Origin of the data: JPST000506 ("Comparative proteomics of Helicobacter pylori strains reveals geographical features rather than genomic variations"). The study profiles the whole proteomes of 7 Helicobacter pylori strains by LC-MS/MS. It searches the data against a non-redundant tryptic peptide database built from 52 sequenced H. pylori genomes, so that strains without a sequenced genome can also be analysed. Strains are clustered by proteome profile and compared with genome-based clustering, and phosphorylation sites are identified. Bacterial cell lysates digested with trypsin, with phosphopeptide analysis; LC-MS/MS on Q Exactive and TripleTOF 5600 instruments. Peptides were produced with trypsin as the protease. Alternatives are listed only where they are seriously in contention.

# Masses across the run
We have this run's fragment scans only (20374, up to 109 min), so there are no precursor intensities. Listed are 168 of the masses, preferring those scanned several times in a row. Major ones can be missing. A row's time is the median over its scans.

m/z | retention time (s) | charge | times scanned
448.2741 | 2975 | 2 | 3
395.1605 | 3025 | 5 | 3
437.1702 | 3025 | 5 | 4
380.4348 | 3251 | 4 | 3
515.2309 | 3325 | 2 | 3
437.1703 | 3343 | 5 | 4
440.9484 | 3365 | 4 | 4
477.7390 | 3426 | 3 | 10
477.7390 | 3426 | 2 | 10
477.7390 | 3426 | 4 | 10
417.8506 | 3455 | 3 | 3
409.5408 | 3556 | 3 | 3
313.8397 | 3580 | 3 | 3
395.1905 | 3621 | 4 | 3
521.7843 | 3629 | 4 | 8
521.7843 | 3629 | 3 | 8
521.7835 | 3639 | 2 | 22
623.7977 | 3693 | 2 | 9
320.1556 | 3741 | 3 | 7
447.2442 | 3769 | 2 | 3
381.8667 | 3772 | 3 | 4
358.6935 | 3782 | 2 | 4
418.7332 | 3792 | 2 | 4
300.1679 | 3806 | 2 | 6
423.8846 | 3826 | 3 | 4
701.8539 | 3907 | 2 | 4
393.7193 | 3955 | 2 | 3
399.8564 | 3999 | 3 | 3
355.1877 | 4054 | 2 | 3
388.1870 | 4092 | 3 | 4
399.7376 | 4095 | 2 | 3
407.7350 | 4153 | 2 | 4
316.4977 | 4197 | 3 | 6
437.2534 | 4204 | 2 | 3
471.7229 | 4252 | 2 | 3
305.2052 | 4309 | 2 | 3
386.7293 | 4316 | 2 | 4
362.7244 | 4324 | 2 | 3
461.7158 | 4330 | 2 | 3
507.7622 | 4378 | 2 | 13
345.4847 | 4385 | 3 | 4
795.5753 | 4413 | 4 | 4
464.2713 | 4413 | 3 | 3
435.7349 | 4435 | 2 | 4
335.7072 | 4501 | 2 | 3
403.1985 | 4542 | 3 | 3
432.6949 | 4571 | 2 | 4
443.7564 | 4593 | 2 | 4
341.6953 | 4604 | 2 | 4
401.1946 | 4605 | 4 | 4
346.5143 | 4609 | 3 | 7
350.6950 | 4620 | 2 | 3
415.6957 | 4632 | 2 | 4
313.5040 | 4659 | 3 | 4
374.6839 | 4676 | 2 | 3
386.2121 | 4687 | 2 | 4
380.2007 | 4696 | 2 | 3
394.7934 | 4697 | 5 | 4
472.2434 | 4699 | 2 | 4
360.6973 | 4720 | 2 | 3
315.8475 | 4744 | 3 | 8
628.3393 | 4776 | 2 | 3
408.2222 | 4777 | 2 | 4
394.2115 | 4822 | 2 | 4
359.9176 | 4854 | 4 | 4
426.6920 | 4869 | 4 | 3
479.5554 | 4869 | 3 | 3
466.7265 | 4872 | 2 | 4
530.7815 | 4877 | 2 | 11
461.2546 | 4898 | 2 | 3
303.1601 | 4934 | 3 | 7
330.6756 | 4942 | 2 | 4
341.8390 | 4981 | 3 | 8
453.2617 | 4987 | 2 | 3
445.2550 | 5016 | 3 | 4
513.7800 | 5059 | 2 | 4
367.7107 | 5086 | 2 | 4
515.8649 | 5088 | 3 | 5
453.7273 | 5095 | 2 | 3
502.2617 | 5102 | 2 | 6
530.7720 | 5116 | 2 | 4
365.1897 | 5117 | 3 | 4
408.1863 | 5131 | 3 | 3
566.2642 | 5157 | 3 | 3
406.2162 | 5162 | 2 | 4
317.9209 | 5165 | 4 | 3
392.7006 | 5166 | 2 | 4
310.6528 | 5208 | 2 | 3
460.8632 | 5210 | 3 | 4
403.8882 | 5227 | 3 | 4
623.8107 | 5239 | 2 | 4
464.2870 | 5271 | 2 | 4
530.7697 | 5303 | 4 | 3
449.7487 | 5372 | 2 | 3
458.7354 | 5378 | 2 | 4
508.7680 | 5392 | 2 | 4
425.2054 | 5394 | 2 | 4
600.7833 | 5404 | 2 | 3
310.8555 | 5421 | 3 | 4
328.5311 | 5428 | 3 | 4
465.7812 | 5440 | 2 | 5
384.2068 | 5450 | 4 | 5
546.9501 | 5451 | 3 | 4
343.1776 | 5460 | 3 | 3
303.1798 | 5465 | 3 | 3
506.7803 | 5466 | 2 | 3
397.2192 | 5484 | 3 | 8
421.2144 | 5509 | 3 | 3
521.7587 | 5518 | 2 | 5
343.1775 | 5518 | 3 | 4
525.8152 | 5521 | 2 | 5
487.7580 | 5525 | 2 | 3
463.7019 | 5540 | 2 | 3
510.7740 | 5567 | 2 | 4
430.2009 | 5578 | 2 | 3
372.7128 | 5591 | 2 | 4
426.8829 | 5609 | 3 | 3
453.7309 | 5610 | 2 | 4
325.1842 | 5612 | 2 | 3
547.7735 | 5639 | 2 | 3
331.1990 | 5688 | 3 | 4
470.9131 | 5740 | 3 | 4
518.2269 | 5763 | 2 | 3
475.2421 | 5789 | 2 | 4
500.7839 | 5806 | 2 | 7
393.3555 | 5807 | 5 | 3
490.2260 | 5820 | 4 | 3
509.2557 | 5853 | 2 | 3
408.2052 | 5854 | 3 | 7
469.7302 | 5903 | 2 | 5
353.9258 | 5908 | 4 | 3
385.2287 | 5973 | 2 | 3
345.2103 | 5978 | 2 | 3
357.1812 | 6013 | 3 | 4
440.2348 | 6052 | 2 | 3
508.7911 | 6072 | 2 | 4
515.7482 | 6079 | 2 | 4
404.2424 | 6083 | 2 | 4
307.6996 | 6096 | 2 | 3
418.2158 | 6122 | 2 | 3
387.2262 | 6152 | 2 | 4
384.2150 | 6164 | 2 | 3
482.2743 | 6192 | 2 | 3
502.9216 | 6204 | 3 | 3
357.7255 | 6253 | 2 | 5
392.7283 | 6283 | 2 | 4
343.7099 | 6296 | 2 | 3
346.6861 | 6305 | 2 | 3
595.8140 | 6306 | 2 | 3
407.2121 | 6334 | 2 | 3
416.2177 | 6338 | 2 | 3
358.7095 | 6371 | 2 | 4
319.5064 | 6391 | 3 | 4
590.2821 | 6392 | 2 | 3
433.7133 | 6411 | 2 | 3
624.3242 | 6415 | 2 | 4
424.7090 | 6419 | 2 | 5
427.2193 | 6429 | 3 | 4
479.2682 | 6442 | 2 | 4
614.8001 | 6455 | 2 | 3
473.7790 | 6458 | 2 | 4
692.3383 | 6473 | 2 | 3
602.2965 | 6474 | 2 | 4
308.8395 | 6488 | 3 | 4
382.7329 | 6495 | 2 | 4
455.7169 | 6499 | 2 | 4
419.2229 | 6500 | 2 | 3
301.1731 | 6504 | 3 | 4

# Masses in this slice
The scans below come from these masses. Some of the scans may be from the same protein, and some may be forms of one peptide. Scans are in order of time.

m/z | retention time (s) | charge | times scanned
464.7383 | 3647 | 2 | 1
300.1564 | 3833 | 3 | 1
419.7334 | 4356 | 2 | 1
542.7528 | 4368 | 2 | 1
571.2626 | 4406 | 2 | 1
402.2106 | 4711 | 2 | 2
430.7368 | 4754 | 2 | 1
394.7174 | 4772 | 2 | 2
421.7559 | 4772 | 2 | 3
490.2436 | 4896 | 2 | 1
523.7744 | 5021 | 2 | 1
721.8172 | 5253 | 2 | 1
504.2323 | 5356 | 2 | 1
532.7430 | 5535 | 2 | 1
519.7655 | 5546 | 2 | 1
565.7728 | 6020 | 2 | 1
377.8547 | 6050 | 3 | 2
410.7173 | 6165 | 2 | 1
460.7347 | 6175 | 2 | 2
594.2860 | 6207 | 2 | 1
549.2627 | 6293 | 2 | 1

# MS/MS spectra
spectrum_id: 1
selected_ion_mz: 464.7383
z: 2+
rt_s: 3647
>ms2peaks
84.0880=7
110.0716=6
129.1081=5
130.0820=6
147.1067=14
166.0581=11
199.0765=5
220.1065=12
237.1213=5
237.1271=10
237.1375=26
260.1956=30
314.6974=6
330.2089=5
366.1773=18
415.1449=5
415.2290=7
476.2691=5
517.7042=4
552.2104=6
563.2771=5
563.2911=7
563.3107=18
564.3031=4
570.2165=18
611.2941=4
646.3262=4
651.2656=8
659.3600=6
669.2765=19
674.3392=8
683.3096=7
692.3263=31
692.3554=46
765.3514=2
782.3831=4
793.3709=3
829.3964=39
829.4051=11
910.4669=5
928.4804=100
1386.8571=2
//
Fragment annotation: 110.07 (immonium H), 237.14 (b2), 260.20 (y2), 366.18 (b3), 476.27 (y4), 563.31 (y5), 651.27 (b6-H2O), 669.28 (b6), 674.34 (y6-H2O), 692.36 (y6), 782.38 (b7), 829.41 (y7)
Best hit: VHESSEIK
Estimated confidence: 99%

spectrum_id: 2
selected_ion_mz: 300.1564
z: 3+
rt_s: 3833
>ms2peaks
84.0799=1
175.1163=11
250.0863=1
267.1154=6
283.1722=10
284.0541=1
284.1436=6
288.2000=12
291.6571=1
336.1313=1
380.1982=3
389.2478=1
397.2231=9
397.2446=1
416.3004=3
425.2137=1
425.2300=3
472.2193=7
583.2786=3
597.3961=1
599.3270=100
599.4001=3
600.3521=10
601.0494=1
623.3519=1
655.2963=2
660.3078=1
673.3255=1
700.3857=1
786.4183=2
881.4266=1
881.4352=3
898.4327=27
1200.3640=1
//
Fragment annotation: 175.12 (y1), 288.20 (y2), 389.25 (y3), 623.35 (y5)
Best hit: QM(ox)PHTLR
Estimated confidence: 90%

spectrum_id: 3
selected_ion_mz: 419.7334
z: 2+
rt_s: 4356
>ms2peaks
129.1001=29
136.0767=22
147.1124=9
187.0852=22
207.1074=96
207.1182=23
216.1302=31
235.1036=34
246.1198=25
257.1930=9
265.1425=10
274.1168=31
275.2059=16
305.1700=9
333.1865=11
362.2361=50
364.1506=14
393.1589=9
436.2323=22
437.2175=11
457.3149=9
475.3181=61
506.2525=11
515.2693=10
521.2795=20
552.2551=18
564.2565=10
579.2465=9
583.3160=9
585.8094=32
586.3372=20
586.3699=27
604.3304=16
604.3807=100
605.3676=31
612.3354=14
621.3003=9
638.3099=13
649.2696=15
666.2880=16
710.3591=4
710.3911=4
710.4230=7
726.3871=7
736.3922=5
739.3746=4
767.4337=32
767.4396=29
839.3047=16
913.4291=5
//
Fragment annotation: 129.10 (y1-H2O), 136.08 (immonium Y), 147.11 (y1), 207.11 (a2), 235.10 (b2), 257.19 (y2-H2O), 275.21 (y2), 362.24 (y3), 364.15 (b3), 457.31 (y4-H2O), 475.32 (y4), 564.26 (b5), 767.43 (y6)
Best hit: AYEISKK
Estimated confidence: 99%

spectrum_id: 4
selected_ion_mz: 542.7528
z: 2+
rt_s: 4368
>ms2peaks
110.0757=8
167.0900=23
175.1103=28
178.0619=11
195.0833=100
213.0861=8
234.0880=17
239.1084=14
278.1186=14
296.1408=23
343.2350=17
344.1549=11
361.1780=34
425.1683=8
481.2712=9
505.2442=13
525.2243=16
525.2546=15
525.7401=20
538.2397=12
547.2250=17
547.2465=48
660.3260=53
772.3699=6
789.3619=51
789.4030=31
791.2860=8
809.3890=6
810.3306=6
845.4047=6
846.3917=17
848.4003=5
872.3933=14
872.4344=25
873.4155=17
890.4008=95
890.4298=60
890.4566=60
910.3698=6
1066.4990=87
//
Fragment annotation: 167.09 (a2), 296.14 (b3), 344.15 (y3-NH3), 361.18 (y3), 505.24 (y9-H2O^2), 547.25 (y5), 660.33 (y6), 789.36 (y7), 890.43 (y8)
Best hit: GHTELGEGER
Estimated confidence: 99%

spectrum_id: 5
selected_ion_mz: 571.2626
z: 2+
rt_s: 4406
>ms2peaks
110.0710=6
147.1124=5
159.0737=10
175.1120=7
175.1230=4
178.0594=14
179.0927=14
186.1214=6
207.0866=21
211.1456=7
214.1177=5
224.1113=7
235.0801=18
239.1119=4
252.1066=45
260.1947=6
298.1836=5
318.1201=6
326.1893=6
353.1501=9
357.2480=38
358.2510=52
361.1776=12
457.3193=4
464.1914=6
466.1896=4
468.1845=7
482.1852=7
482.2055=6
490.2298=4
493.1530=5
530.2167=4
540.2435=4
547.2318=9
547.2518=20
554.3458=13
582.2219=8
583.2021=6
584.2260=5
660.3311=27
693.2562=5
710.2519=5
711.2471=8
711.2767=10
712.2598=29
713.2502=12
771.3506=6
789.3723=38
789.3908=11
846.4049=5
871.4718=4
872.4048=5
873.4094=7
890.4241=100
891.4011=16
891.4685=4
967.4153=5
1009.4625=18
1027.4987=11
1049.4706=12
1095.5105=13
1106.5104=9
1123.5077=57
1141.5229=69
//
Against scan 4, this peptide measures about 57.02 Da heavier. Shared peaks include that scan's y3, y5, y6, y7 and y8.
Fragment annotation: 110.07 (immonium H), 224.11 (a2), 252.11 (b2), 353.15 (b3), 361.18 (y3), 464.19 (b4-H2O), 482.21 (b4), 490.23 (y4), 530.22 (y5-NH3), 547.25 (y5), 660.33 (y6), 771.35 (y7-H2O), 789.37 (y7), 872.40 (y8-H2O), 873.41 (y8-NH3), 890.42 (y8), 967.42 (b9), 1141.52 (parent)
Best hit: GH(cam)TELGEGER
Estimated confidence: 70%
Next best: (cam)-GHTELGEGER, probability 15%
Same sequence; the site is what is uncertain.

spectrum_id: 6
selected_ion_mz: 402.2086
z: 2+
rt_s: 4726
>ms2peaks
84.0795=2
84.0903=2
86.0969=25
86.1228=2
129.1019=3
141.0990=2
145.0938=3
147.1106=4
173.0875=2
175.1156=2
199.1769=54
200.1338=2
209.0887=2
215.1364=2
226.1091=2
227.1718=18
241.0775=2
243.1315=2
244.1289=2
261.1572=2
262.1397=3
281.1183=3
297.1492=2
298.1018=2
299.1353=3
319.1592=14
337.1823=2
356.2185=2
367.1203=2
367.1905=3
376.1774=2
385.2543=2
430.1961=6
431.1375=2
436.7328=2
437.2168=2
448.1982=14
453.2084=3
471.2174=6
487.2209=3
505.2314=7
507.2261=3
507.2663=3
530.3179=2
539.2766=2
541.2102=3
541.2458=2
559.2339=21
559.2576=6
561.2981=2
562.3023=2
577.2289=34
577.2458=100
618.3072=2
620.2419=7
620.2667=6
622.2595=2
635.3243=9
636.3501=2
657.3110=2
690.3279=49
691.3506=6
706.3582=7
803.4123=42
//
Fragment annotation: 84.08 (immonium K-NH3), 86.10 (immonium L/I), 129.10 (y1-H2O), 147.11 (y1), 199.18 (a2), 215.14 (internal-IE-CO), 227.17 (b2), 243.13 (internal-IE), 244.13 (y2-H2O), 262.14 (y2), 319.16 (y3), 356.22 (b3), 430.20 (y4-H2O), 431.14 (internal-EEGD), 448.20 (y4), 559.23 (y5-H2O), 577.25 (y5), 657.31 (b6), 690.33 (y6), 803.41 (parent)
Best hit: LIEEGDK
Estimated confidence: 99%

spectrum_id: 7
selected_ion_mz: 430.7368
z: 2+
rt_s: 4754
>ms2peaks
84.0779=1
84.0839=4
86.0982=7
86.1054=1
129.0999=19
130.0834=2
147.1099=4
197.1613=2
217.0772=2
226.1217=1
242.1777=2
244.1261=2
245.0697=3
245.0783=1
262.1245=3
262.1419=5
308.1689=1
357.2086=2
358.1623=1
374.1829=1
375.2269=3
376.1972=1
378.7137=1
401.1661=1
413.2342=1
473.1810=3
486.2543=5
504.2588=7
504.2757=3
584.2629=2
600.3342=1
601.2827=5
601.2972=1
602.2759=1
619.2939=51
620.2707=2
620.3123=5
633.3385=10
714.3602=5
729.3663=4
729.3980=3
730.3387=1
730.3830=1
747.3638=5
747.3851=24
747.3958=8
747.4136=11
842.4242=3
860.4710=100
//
Fragment annotation: 86.10 (immonium L/I), 147.11 (y1), 244.13 (y2-H2O), 262.14 (y2), 357.21 (b3), 358.16 (internal-DEL), 375.23 (y3), 486.25 (b4), 504.26 (y4), 601.28 (y5-H2O), 602.28 (y5-NH3), 619.29 (y5), 714.36 (b6), 729.37 (y6-H2O), 747.39 (y6), 860.47 (parent)
Best hit: IKDELDK
Estimated confidence: 99%

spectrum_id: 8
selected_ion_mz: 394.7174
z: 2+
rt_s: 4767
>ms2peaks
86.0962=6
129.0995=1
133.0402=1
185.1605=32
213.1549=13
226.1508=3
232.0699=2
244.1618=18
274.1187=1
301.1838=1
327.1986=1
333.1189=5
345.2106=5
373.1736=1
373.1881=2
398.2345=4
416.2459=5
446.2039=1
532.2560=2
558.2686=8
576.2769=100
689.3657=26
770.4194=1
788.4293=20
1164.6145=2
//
Fragment annotation: 86.10 (immonium L/I), 185.16 (a2), 213.15 (b2), 244.16 (y2), 274.12 (internal-IC(cam)), 327.20 (y3-H2O), 333.12 (internal-C(cam)AT), 345.21 (y3), 373.19 (b3), 398.23 (y4-H2O), 416.25 (y4), 446.20 (internal-IC(cam)AT), 558.27 (y5-H2O), 576.28 (y5), 689.37 (y6), 788.43 (parent)
Best hit: VIC(cam)ATPK
Estimated confidence: 99%

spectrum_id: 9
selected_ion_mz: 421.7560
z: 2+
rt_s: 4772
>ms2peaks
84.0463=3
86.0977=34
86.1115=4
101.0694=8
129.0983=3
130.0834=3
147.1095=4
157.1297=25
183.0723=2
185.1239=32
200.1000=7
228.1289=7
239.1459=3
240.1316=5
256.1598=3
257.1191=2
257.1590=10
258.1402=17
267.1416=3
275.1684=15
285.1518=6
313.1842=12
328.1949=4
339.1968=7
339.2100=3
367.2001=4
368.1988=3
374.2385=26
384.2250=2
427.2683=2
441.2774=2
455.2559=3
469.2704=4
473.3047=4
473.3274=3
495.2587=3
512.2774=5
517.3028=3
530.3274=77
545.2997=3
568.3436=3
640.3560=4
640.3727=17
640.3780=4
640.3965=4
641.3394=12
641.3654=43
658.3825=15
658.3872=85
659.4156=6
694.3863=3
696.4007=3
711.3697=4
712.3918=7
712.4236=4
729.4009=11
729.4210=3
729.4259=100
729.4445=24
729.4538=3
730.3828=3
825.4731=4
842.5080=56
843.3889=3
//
Fragment annotation: 86.10 (immonium L/I), 101.07 (immonium Q), 200.10 (internal-AQ), 257.16 (y5-NH3^2), 258.14 (y2-NH3), 275.17 (y2), 285.15 (internal-QGV), 313.18 (b3), 374.24 (y3), 384.23 (internal-QGVV), 441.28 (a5), 469.27 (b5), 473.30 (y4), 530.33 (y5), 568.34 (b6), 641.37 (y6-NH3), 658.39 (y6), 696.40 (b7), 712.39 (y7-NH3), 729.43 (y7), 842.51 (parent)
Best hit: IAQGVVQK
Estimated confidence: 99%

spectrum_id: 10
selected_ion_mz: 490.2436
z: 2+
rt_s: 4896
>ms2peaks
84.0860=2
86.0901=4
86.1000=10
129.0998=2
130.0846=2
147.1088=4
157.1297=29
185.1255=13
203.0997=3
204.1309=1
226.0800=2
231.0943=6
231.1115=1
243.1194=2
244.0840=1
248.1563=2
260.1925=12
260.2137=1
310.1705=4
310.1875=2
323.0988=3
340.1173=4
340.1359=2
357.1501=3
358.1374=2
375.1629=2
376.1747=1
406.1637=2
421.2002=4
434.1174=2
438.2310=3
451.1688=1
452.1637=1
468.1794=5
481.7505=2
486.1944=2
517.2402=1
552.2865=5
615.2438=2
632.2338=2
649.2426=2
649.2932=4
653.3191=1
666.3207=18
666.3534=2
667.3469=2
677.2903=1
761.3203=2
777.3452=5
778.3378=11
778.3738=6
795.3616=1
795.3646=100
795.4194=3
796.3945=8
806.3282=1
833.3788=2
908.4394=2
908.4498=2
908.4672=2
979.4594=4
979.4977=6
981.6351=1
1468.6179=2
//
Fragment annotation: 130.08 (y1-NH3), 185.13 (b2), 310.17 (y2), 357.15 (internal-NNQ), 358.14 (internal-ENN), 421.20 (y3-NH3), 438.23 (y3), 486.19 (internal-ENNQ), 552.29 (y4), 649.29 (y5-NH3), 666.32 (y5), 777.35 (y6-H2O), 778.34 (y6-NH3), 795.36 (y6), 833.38 (b7), 908.45 (y7)
Best hit: AIENNQYK
Estimated confidence: 99%

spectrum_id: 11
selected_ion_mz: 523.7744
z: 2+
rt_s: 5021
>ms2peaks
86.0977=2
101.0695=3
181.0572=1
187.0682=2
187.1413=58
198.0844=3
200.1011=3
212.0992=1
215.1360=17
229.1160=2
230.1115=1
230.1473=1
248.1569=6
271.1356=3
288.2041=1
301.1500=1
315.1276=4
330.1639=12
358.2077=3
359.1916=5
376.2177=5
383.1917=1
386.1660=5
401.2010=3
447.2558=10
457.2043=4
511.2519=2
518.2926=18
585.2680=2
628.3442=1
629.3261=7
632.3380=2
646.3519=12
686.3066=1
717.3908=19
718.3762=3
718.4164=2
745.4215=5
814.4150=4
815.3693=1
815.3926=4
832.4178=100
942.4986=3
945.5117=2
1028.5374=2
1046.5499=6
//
Fragment annotation: 86.10 (immonium L/I), 101.07 (immonium Q), 187.14 (a2), 200.10 (internal-AQ), 215.14 (b2), 229.12 (internal-LD), 230.11 (internal-QT), 230.15 (y2-H2O), 248.16 (y2), 301.15 (internal-AQT), 315.13 (internal-DAQ), 330.16 (b3), 358.21 (y3-H2O), 359.19 (y7^2), 376.22 (y3), 383.19 (b4-H2O), 386.17 (internal-DAQA), 401.20 (b4), 447.26 (y4), 511.25 (b5-H2O), 518.29 (y5), 628.34 (y6-H2O), 629.33 (y6-NH3), 646.35 (y6), 717.39 (y7), 814.42 (y8-H2O), 815.39 (y8-NH3), 832.42 (y8), 945.51 (y9), 1046.55 (parent)
Best hit: TLDAQAAQTK
Estimated confidence: 99%

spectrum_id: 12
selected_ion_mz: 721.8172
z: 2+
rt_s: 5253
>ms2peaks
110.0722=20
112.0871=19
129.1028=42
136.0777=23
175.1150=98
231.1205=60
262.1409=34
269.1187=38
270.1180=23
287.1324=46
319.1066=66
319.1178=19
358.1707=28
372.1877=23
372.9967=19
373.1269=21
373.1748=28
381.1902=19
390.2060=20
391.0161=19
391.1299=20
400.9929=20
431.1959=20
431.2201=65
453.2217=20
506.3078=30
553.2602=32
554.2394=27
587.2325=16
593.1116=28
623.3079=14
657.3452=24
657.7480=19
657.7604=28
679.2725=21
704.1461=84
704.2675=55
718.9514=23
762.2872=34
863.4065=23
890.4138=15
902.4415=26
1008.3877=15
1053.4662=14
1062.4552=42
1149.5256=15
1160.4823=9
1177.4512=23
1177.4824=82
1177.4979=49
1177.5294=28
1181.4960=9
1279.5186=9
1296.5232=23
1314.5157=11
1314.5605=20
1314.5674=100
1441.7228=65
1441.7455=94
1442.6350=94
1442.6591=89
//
Fragment annotation: 110.07 (immonium H), 129.10 (y1-H2O), 136.08 (immonium Y), 262.14 (y2), 372.19 (y3-H2O), 373.17 (y3-NH3), 381.19 (b3), 390.21 (y3), 553.26 (y4), 902.44 (y7), 1053.47 (b8), 1062.46 (y8), 1177.48 (y9), 1181.50 (b9), 1279.52 (b10-NH3), 1296.52 (b10), 1314.56 (y10), 1442.64 (parent)
Best hit: KHDC(cam)SVYYQDK
Estimated confidence: 99%

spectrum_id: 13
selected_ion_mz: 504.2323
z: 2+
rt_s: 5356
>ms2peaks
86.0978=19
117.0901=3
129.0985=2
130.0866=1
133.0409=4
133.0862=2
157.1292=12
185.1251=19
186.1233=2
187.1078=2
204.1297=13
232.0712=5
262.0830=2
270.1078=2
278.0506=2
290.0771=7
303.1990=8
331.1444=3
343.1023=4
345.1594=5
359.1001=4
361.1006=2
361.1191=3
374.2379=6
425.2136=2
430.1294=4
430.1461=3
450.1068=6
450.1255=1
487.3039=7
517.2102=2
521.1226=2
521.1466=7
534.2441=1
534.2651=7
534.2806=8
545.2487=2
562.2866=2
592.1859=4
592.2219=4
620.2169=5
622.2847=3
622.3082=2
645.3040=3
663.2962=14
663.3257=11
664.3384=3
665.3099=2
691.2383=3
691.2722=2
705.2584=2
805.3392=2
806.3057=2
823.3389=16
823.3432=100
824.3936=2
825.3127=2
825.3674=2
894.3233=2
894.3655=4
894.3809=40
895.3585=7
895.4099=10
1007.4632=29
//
Fragment annotation: 86.10 (immonium L/I), 130.09 (y1-NH3), 133.04 (immonium C(cam)), 185.13 (b2), 186.12 (y2-H2O), 187.11 (y2-NH3), 204.13 (y2), 262.08 (internal-C(cam)E-CO), 290.08 (internal-C(cam)E), 303.20 (y3), 331.14 (internal-C(cam)AV), 345.16 (b3), 374.24 (y4), 450.11 (internal-C(cam)EC(cam)), 521.15 (internal-AC(cam)EC(cam)), 534.27 (y5), 645.30 (y6-H2O), 663.33 (y6), 705.26 (b6), 805.34 (y7-H2O), 806.31 (y7-NH3), 823.34 (y7), 894.38 (y8), 1007.46 (parent)
Best hit: IAC(cam)EC(cam)AVGK
Estimated confidence: 99%

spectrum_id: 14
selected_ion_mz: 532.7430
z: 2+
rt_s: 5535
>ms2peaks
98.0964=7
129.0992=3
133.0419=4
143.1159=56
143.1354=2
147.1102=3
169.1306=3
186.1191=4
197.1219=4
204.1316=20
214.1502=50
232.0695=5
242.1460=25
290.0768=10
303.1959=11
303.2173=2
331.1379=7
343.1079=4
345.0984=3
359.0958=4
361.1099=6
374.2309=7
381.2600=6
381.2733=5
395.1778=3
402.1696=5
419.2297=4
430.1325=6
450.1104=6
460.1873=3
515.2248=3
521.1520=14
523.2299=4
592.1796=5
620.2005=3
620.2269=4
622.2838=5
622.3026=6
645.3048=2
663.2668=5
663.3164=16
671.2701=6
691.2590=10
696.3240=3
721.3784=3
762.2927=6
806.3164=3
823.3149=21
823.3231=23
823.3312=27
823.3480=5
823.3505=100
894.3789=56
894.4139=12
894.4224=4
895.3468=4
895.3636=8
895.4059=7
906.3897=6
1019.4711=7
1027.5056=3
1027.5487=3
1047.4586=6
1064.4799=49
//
Compared with scan 13, the neutral mass is about 57.02 Da heavier. The peaks in common include scan 13's y2, y6, y7 and y8. Moved by the same mass: scan 13's b2 to 242.15, b6 to 762.29.
Fragment annotation: 133.04 (immonium C(cam)), 143.12 (a1), 147.11 (y1), 204.13 (y2), 242.15 (b2), 450.11 (internal-C(cam)EC(cam)), 460.19 (internal-EC(cam)AV), 521.15 (internal-AC(cam)EC(cam)), 645.30 (y6-H2O), 663.32 (y6), 691.26 (b5), 762.29 (b6), 806.32 (y7-NH3), 823.35 (y7), 894.38 (y8), 1064.48 (parent)
Best hit: (cam)-IAC(cam)EC(cam)AVGK
Estimated confidence: 90%

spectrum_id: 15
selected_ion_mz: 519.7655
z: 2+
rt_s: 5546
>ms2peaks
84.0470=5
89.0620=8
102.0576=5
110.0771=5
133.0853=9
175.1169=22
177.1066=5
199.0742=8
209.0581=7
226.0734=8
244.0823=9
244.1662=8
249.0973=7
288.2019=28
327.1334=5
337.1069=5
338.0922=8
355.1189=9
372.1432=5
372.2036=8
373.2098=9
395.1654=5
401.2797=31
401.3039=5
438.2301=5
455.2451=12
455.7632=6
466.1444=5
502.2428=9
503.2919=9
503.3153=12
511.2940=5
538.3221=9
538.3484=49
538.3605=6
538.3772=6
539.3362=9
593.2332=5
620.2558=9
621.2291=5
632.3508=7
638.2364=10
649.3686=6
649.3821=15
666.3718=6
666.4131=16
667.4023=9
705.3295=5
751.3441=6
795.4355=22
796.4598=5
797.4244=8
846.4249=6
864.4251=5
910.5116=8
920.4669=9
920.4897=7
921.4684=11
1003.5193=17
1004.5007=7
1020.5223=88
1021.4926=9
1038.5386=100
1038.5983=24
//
Fragment annotation: 175.12 (y1), 288.20 (y2), 355.12 (b3-H2O), 395.17 (internal-EQH), 401.28 (y3), 455.25 (y7^2), 538.35 (y4), 621.23 (b5-NH3), 649.38 (y5-NH3), 666.41 (y5), 751.34 (b6), 795.44 (y6), 846.42 (b7-H2O), 864.43 (b7)
Best hit: ENEQHILR
Estimated confidence: 99%

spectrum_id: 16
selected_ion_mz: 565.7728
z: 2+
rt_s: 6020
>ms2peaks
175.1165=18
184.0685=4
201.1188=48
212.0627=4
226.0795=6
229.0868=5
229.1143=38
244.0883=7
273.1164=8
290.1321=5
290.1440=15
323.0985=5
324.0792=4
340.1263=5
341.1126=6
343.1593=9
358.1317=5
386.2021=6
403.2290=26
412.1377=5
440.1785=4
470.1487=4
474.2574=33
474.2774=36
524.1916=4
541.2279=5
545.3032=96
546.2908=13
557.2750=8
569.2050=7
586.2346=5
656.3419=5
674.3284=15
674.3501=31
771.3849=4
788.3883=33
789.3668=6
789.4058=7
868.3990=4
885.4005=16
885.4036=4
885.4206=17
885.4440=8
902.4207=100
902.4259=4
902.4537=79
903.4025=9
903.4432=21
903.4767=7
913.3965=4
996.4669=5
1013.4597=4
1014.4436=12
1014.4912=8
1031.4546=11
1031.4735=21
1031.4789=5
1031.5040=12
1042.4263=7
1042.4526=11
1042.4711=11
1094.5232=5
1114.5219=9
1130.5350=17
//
Fragment annotation: 175.12 (y1), 229.11 (b2), 273.12 (y2-NH3), 290.14 (y2), 340.13 (internal-ENN-H2O), 343.16 (b3), 358.13 (internal-ENN), 386.20 (y3-NH3), 403.23 (y3), 440.18 (b4-NH3), 545.30 (y5), 656.34 (y6-H2O), 674.35 (y6), 788.39 (y7), 885.40 (y8-NH3), 902.43 (y8), 1013.46 (y9-H2O), 1014.44 (y9-NH3), 1031.47 (y9), 1130.54 (parent)
Best hit: VENNEAALDR
Estimated confidence: 99%

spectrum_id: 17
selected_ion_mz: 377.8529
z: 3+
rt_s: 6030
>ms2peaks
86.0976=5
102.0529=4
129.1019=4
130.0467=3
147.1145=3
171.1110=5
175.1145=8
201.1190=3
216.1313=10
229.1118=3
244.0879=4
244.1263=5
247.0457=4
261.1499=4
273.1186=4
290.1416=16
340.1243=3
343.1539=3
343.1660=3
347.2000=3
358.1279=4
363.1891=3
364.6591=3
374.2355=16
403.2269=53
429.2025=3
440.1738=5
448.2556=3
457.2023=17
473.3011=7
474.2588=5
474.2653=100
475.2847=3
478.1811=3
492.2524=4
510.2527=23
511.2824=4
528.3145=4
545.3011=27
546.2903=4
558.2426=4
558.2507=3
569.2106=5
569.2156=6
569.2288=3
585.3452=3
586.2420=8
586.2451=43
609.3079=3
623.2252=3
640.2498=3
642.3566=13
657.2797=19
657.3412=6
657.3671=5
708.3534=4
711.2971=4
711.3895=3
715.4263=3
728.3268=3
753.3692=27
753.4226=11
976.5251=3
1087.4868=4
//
Fragment annotation: 86.10 (immonium L/I), 273.12 (y2-NH3), 290.14 (y2), 403.23 (y3), 440.17 (b4-NH3), 457.20 (b4), 474.27 (y4), 545.30 (y5), 558.25 (a5), 569.22 (b5-NH3), 586.25 (b5), 640.25 (b6-NH3), 657.28 (b6), 711.30 (b7-NH3), 728.33 (b7)
Best hit: VENNEAALDR via the M+1 peak
Estimated confidence: 99%

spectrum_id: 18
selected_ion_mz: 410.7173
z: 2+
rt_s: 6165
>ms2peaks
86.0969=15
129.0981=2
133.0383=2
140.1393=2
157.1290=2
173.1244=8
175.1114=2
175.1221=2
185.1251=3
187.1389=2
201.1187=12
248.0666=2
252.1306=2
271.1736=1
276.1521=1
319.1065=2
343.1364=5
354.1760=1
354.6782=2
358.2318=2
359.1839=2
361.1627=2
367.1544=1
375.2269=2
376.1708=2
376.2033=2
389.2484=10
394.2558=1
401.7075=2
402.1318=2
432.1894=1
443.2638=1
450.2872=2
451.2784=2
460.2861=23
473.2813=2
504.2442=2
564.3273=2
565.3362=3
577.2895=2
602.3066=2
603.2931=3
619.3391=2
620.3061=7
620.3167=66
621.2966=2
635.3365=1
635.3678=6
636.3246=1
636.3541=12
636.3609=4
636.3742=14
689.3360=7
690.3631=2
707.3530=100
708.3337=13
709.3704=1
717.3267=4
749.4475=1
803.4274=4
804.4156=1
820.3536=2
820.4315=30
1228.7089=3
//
Fragment annotation: 86.10 (immonium L/I), 248.07 (internal-SC(cam)), 271.17 (y2-NH3), 319.11 (internal-SC(cam)A), 354.18 (y6^2), 389.25 (y3), 432.19 (b4), 443.26 (y4-NH3), 460.29 (y4), 602.31 (y5-H2O), 603.29 (y5-NH3), 620.32 (y5), 689.34 (y6-H2O), 707.35 (y6), 820.43 (parent)
Best hit: ISC(cam)ATIR
Estimated confidence: 99%

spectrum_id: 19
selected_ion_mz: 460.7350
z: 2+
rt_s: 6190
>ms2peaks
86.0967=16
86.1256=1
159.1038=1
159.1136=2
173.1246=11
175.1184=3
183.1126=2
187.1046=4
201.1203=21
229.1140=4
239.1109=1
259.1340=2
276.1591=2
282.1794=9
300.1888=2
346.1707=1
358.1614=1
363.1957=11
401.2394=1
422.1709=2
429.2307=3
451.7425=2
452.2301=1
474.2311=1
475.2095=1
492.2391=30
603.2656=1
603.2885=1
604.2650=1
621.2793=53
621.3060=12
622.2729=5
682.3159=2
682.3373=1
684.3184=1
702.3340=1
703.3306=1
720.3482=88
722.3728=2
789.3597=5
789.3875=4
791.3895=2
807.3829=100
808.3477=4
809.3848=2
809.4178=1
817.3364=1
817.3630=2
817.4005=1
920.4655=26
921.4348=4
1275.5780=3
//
Fragment annotation: 86.10 (immonium L/I), 173.12 (a2), 175.12 (y1), 183.11 (b2-H2O), 187.10 (internal-SV), 201.12 (b2), 259.13 (y2-NH3), 276.16 (y2), 282.18 (b3-H2O), 300.19 (b3), 346.17 (y3-NH3), 363.20 (y3), 401.24 (a4), 429.23 (b4), 474.23 (y4-H2O), 475.21 (y4-NH3), 492.24 (y4), 603.27 (y5-H2O), 621.28 (y5), 702.33 (y6-H2O), 703.33 (y6-NH3), 720.35 (y6), 789.36 (y7-H2O), 807.38 (y7), 920.47 (parent)
Best hit: ISVEESTR
Estimated confidence: 99%

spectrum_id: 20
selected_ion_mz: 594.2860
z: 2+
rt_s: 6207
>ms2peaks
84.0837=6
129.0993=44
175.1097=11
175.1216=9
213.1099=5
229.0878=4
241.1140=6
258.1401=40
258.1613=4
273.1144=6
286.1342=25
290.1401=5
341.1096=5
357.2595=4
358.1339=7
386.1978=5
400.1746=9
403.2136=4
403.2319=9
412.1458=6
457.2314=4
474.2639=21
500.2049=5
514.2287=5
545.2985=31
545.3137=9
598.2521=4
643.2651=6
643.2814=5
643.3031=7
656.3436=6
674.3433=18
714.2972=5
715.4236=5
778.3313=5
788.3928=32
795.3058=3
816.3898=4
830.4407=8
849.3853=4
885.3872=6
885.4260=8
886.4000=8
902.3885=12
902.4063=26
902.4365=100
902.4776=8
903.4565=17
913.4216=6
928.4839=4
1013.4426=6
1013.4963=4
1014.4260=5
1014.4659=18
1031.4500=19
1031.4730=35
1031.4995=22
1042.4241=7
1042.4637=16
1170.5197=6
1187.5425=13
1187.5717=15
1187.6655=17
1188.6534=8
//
Relative to scan 16, the neutral mass is about 57.03 Da heavier. The peaks in common include that scan's y1, y2, y3, y5, y6, y7, y8 and y9. Moved by the same mass: that scan's b2 to 286.13.
Fragment annotation: 175.12 (y1), 258.14 (a2), 273.11 (y2-NH3), 286.13 (b2), 290.14 (y2), 358.13 (internal-ENN), 386.20 (y3-NH3), 403.23 (y3), 457.23 (y4-NH3), 474.26 (y4), 514.23 (b4), 545.30 (y5), 643.27 (b5), 656.34 (y6-H2O), 674.34 (y6), 714.30 (b6), 788.39 (y7), 902.44 (y8), 1013.44 (b9), 1014.47 (y9-NH3), 1031.47 (y9)
Best hit: (cam)-VENNEAALDR
Estimated confidence: 85%

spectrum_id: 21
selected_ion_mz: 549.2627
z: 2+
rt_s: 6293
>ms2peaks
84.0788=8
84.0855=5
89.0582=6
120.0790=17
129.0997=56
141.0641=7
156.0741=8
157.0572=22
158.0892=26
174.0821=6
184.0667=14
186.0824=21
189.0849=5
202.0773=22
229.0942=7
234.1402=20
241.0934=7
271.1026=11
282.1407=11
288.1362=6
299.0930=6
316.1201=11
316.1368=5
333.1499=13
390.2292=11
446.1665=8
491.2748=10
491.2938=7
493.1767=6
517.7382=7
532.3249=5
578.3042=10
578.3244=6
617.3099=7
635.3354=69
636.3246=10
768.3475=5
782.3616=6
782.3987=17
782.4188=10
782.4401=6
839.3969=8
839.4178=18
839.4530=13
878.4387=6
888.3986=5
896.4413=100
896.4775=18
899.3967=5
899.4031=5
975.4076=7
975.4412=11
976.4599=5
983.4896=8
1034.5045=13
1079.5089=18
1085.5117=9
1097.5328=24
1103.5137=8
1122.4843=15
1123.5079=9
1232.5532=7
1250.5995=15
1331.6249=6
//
Fragment annotation: 84.08 (immonium K-NH3), 120.08 (immonium F), 129.10 (y1-H2O), 184.07 (b2-H2O), 202.08 (b2), 234.14 (y2), 241.09 (b3-H2O), 316.12 (b4), 390.23 (y4), 491.27 (y5), 578.32 (y6), 617.31 (y7-H2O), 635.34 (y7), 782.40 (y8), 839.42 (y9), 878.44 (y10-H2O), 896.44 (y10), 983.49 (y11)
Best hit: (cam)-GSGGFGSTGVSK
Estimated confidence: 80%

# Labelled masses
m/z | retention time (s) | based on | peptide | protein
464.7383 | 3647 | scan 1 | VHESSEIK | a variant or close relative of tatA
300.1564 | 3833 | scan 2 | QM(ox)PHTLR | glnA
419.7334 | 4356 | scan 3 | AYEISKK | tRNA 2-thiocytidine(32) synthetase TtcA (A0A0L0Q1R1)
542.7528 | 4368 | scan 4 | GHTELGEGER | DUF1882 domain-containing protein (A0A1A9H603)
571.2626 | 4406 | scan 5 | GH(cam)TELGEGER (site uncertain) | DUF1882 domain-containing protein (A0A1A9H603)
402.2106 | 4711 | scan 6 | LIEEGDK | tRNA 2-thiocytidine(32) synthetase TtcA (A0A0L0Q1R1)
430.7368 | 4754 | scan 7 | IKDELDK | SH3 domain-containing protein (A0A7K1NZ34)
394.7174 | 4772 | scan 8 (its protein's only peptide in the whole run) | VIC(cam)ATPK | rpmJ (rests on one peptide)
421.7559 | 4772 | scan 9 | IAQGVVQK | dut
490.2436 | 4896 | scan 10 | AIENNQYK | Flagellar biosynthesis anti-sigma factor FlgM (A0A1V3AU39)
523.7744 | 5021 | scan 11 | TLDAQAAQTK | tatA
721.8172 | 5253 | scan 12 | KHDC(cam)SVYYQDK | HP_1042
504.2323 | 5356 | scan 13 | IAC(cam)EC(cam)AVGK | UDP-glucose 4-epimerase (A0ABD4B601)
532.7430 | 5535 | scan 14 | (cam)-IAC(cam)EC(cam)AVGK | UDP-glucose 4-epimerase (A0ABD4B601)
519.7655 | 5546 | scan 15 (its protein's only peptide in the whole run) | ENEQHILR | a variant or close relative of rimP (rests on one peptide)
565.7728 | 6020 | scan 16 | VENNEAALDR | Flagellar biosynthesis anti-sigma factor FlgM (A0A1V3AU39)
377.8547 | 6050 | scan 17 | VENNEAALDR via the M+1 peak | Flagellar biosynthesis anti-sigma factor FlgM (A0A1V3AU39)
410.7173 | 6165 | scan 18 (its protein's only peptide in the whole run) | ISC(cam)ATIR | hrcA (rests on one peptide)
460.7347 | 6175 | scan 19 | ISVEESTR | UDP-glucose 4-epimerase (A0ABD4B601)
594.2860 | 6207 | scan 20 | (cam)-VENNEAALDR | Flagellar biosynthesis anti-sigma factor FlgM (A0A1V3AU39)
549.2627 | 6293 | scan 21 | (cam)-GSGGFGSTGVSK (uncertain) | dut, if the peptide is right

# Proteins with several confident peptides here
- Scans 1 and 11: 2 peptides of Sec-independent protein translocase protein TatA (tatA, A0A1Q9JBH0) or of its close relatives.
- Scans 3 and 6: 2 peptides of tRNA 2-thiocytidine(32) synthetase TtcA (F7218_05600, A0A0L0Q1R1). These scans cover residues 2-8 and 22-28 of its 253 residues.
- Scans 10, 16, 17 and 20: 2 peptides of Flagellar biosynthesis anti-sigma factor FlgM (EGW01_02495, A0A1V3AU39). These scans cover residues 35-44 and 51-58 of its 76 residues.
- Scans 13, 14 and 19: 2 peptides of UDP-glucose 4-epimerase (AM496_02940, A0ABD4B601). These scans cover residues 89-96 and 210-218 of its 344 residues.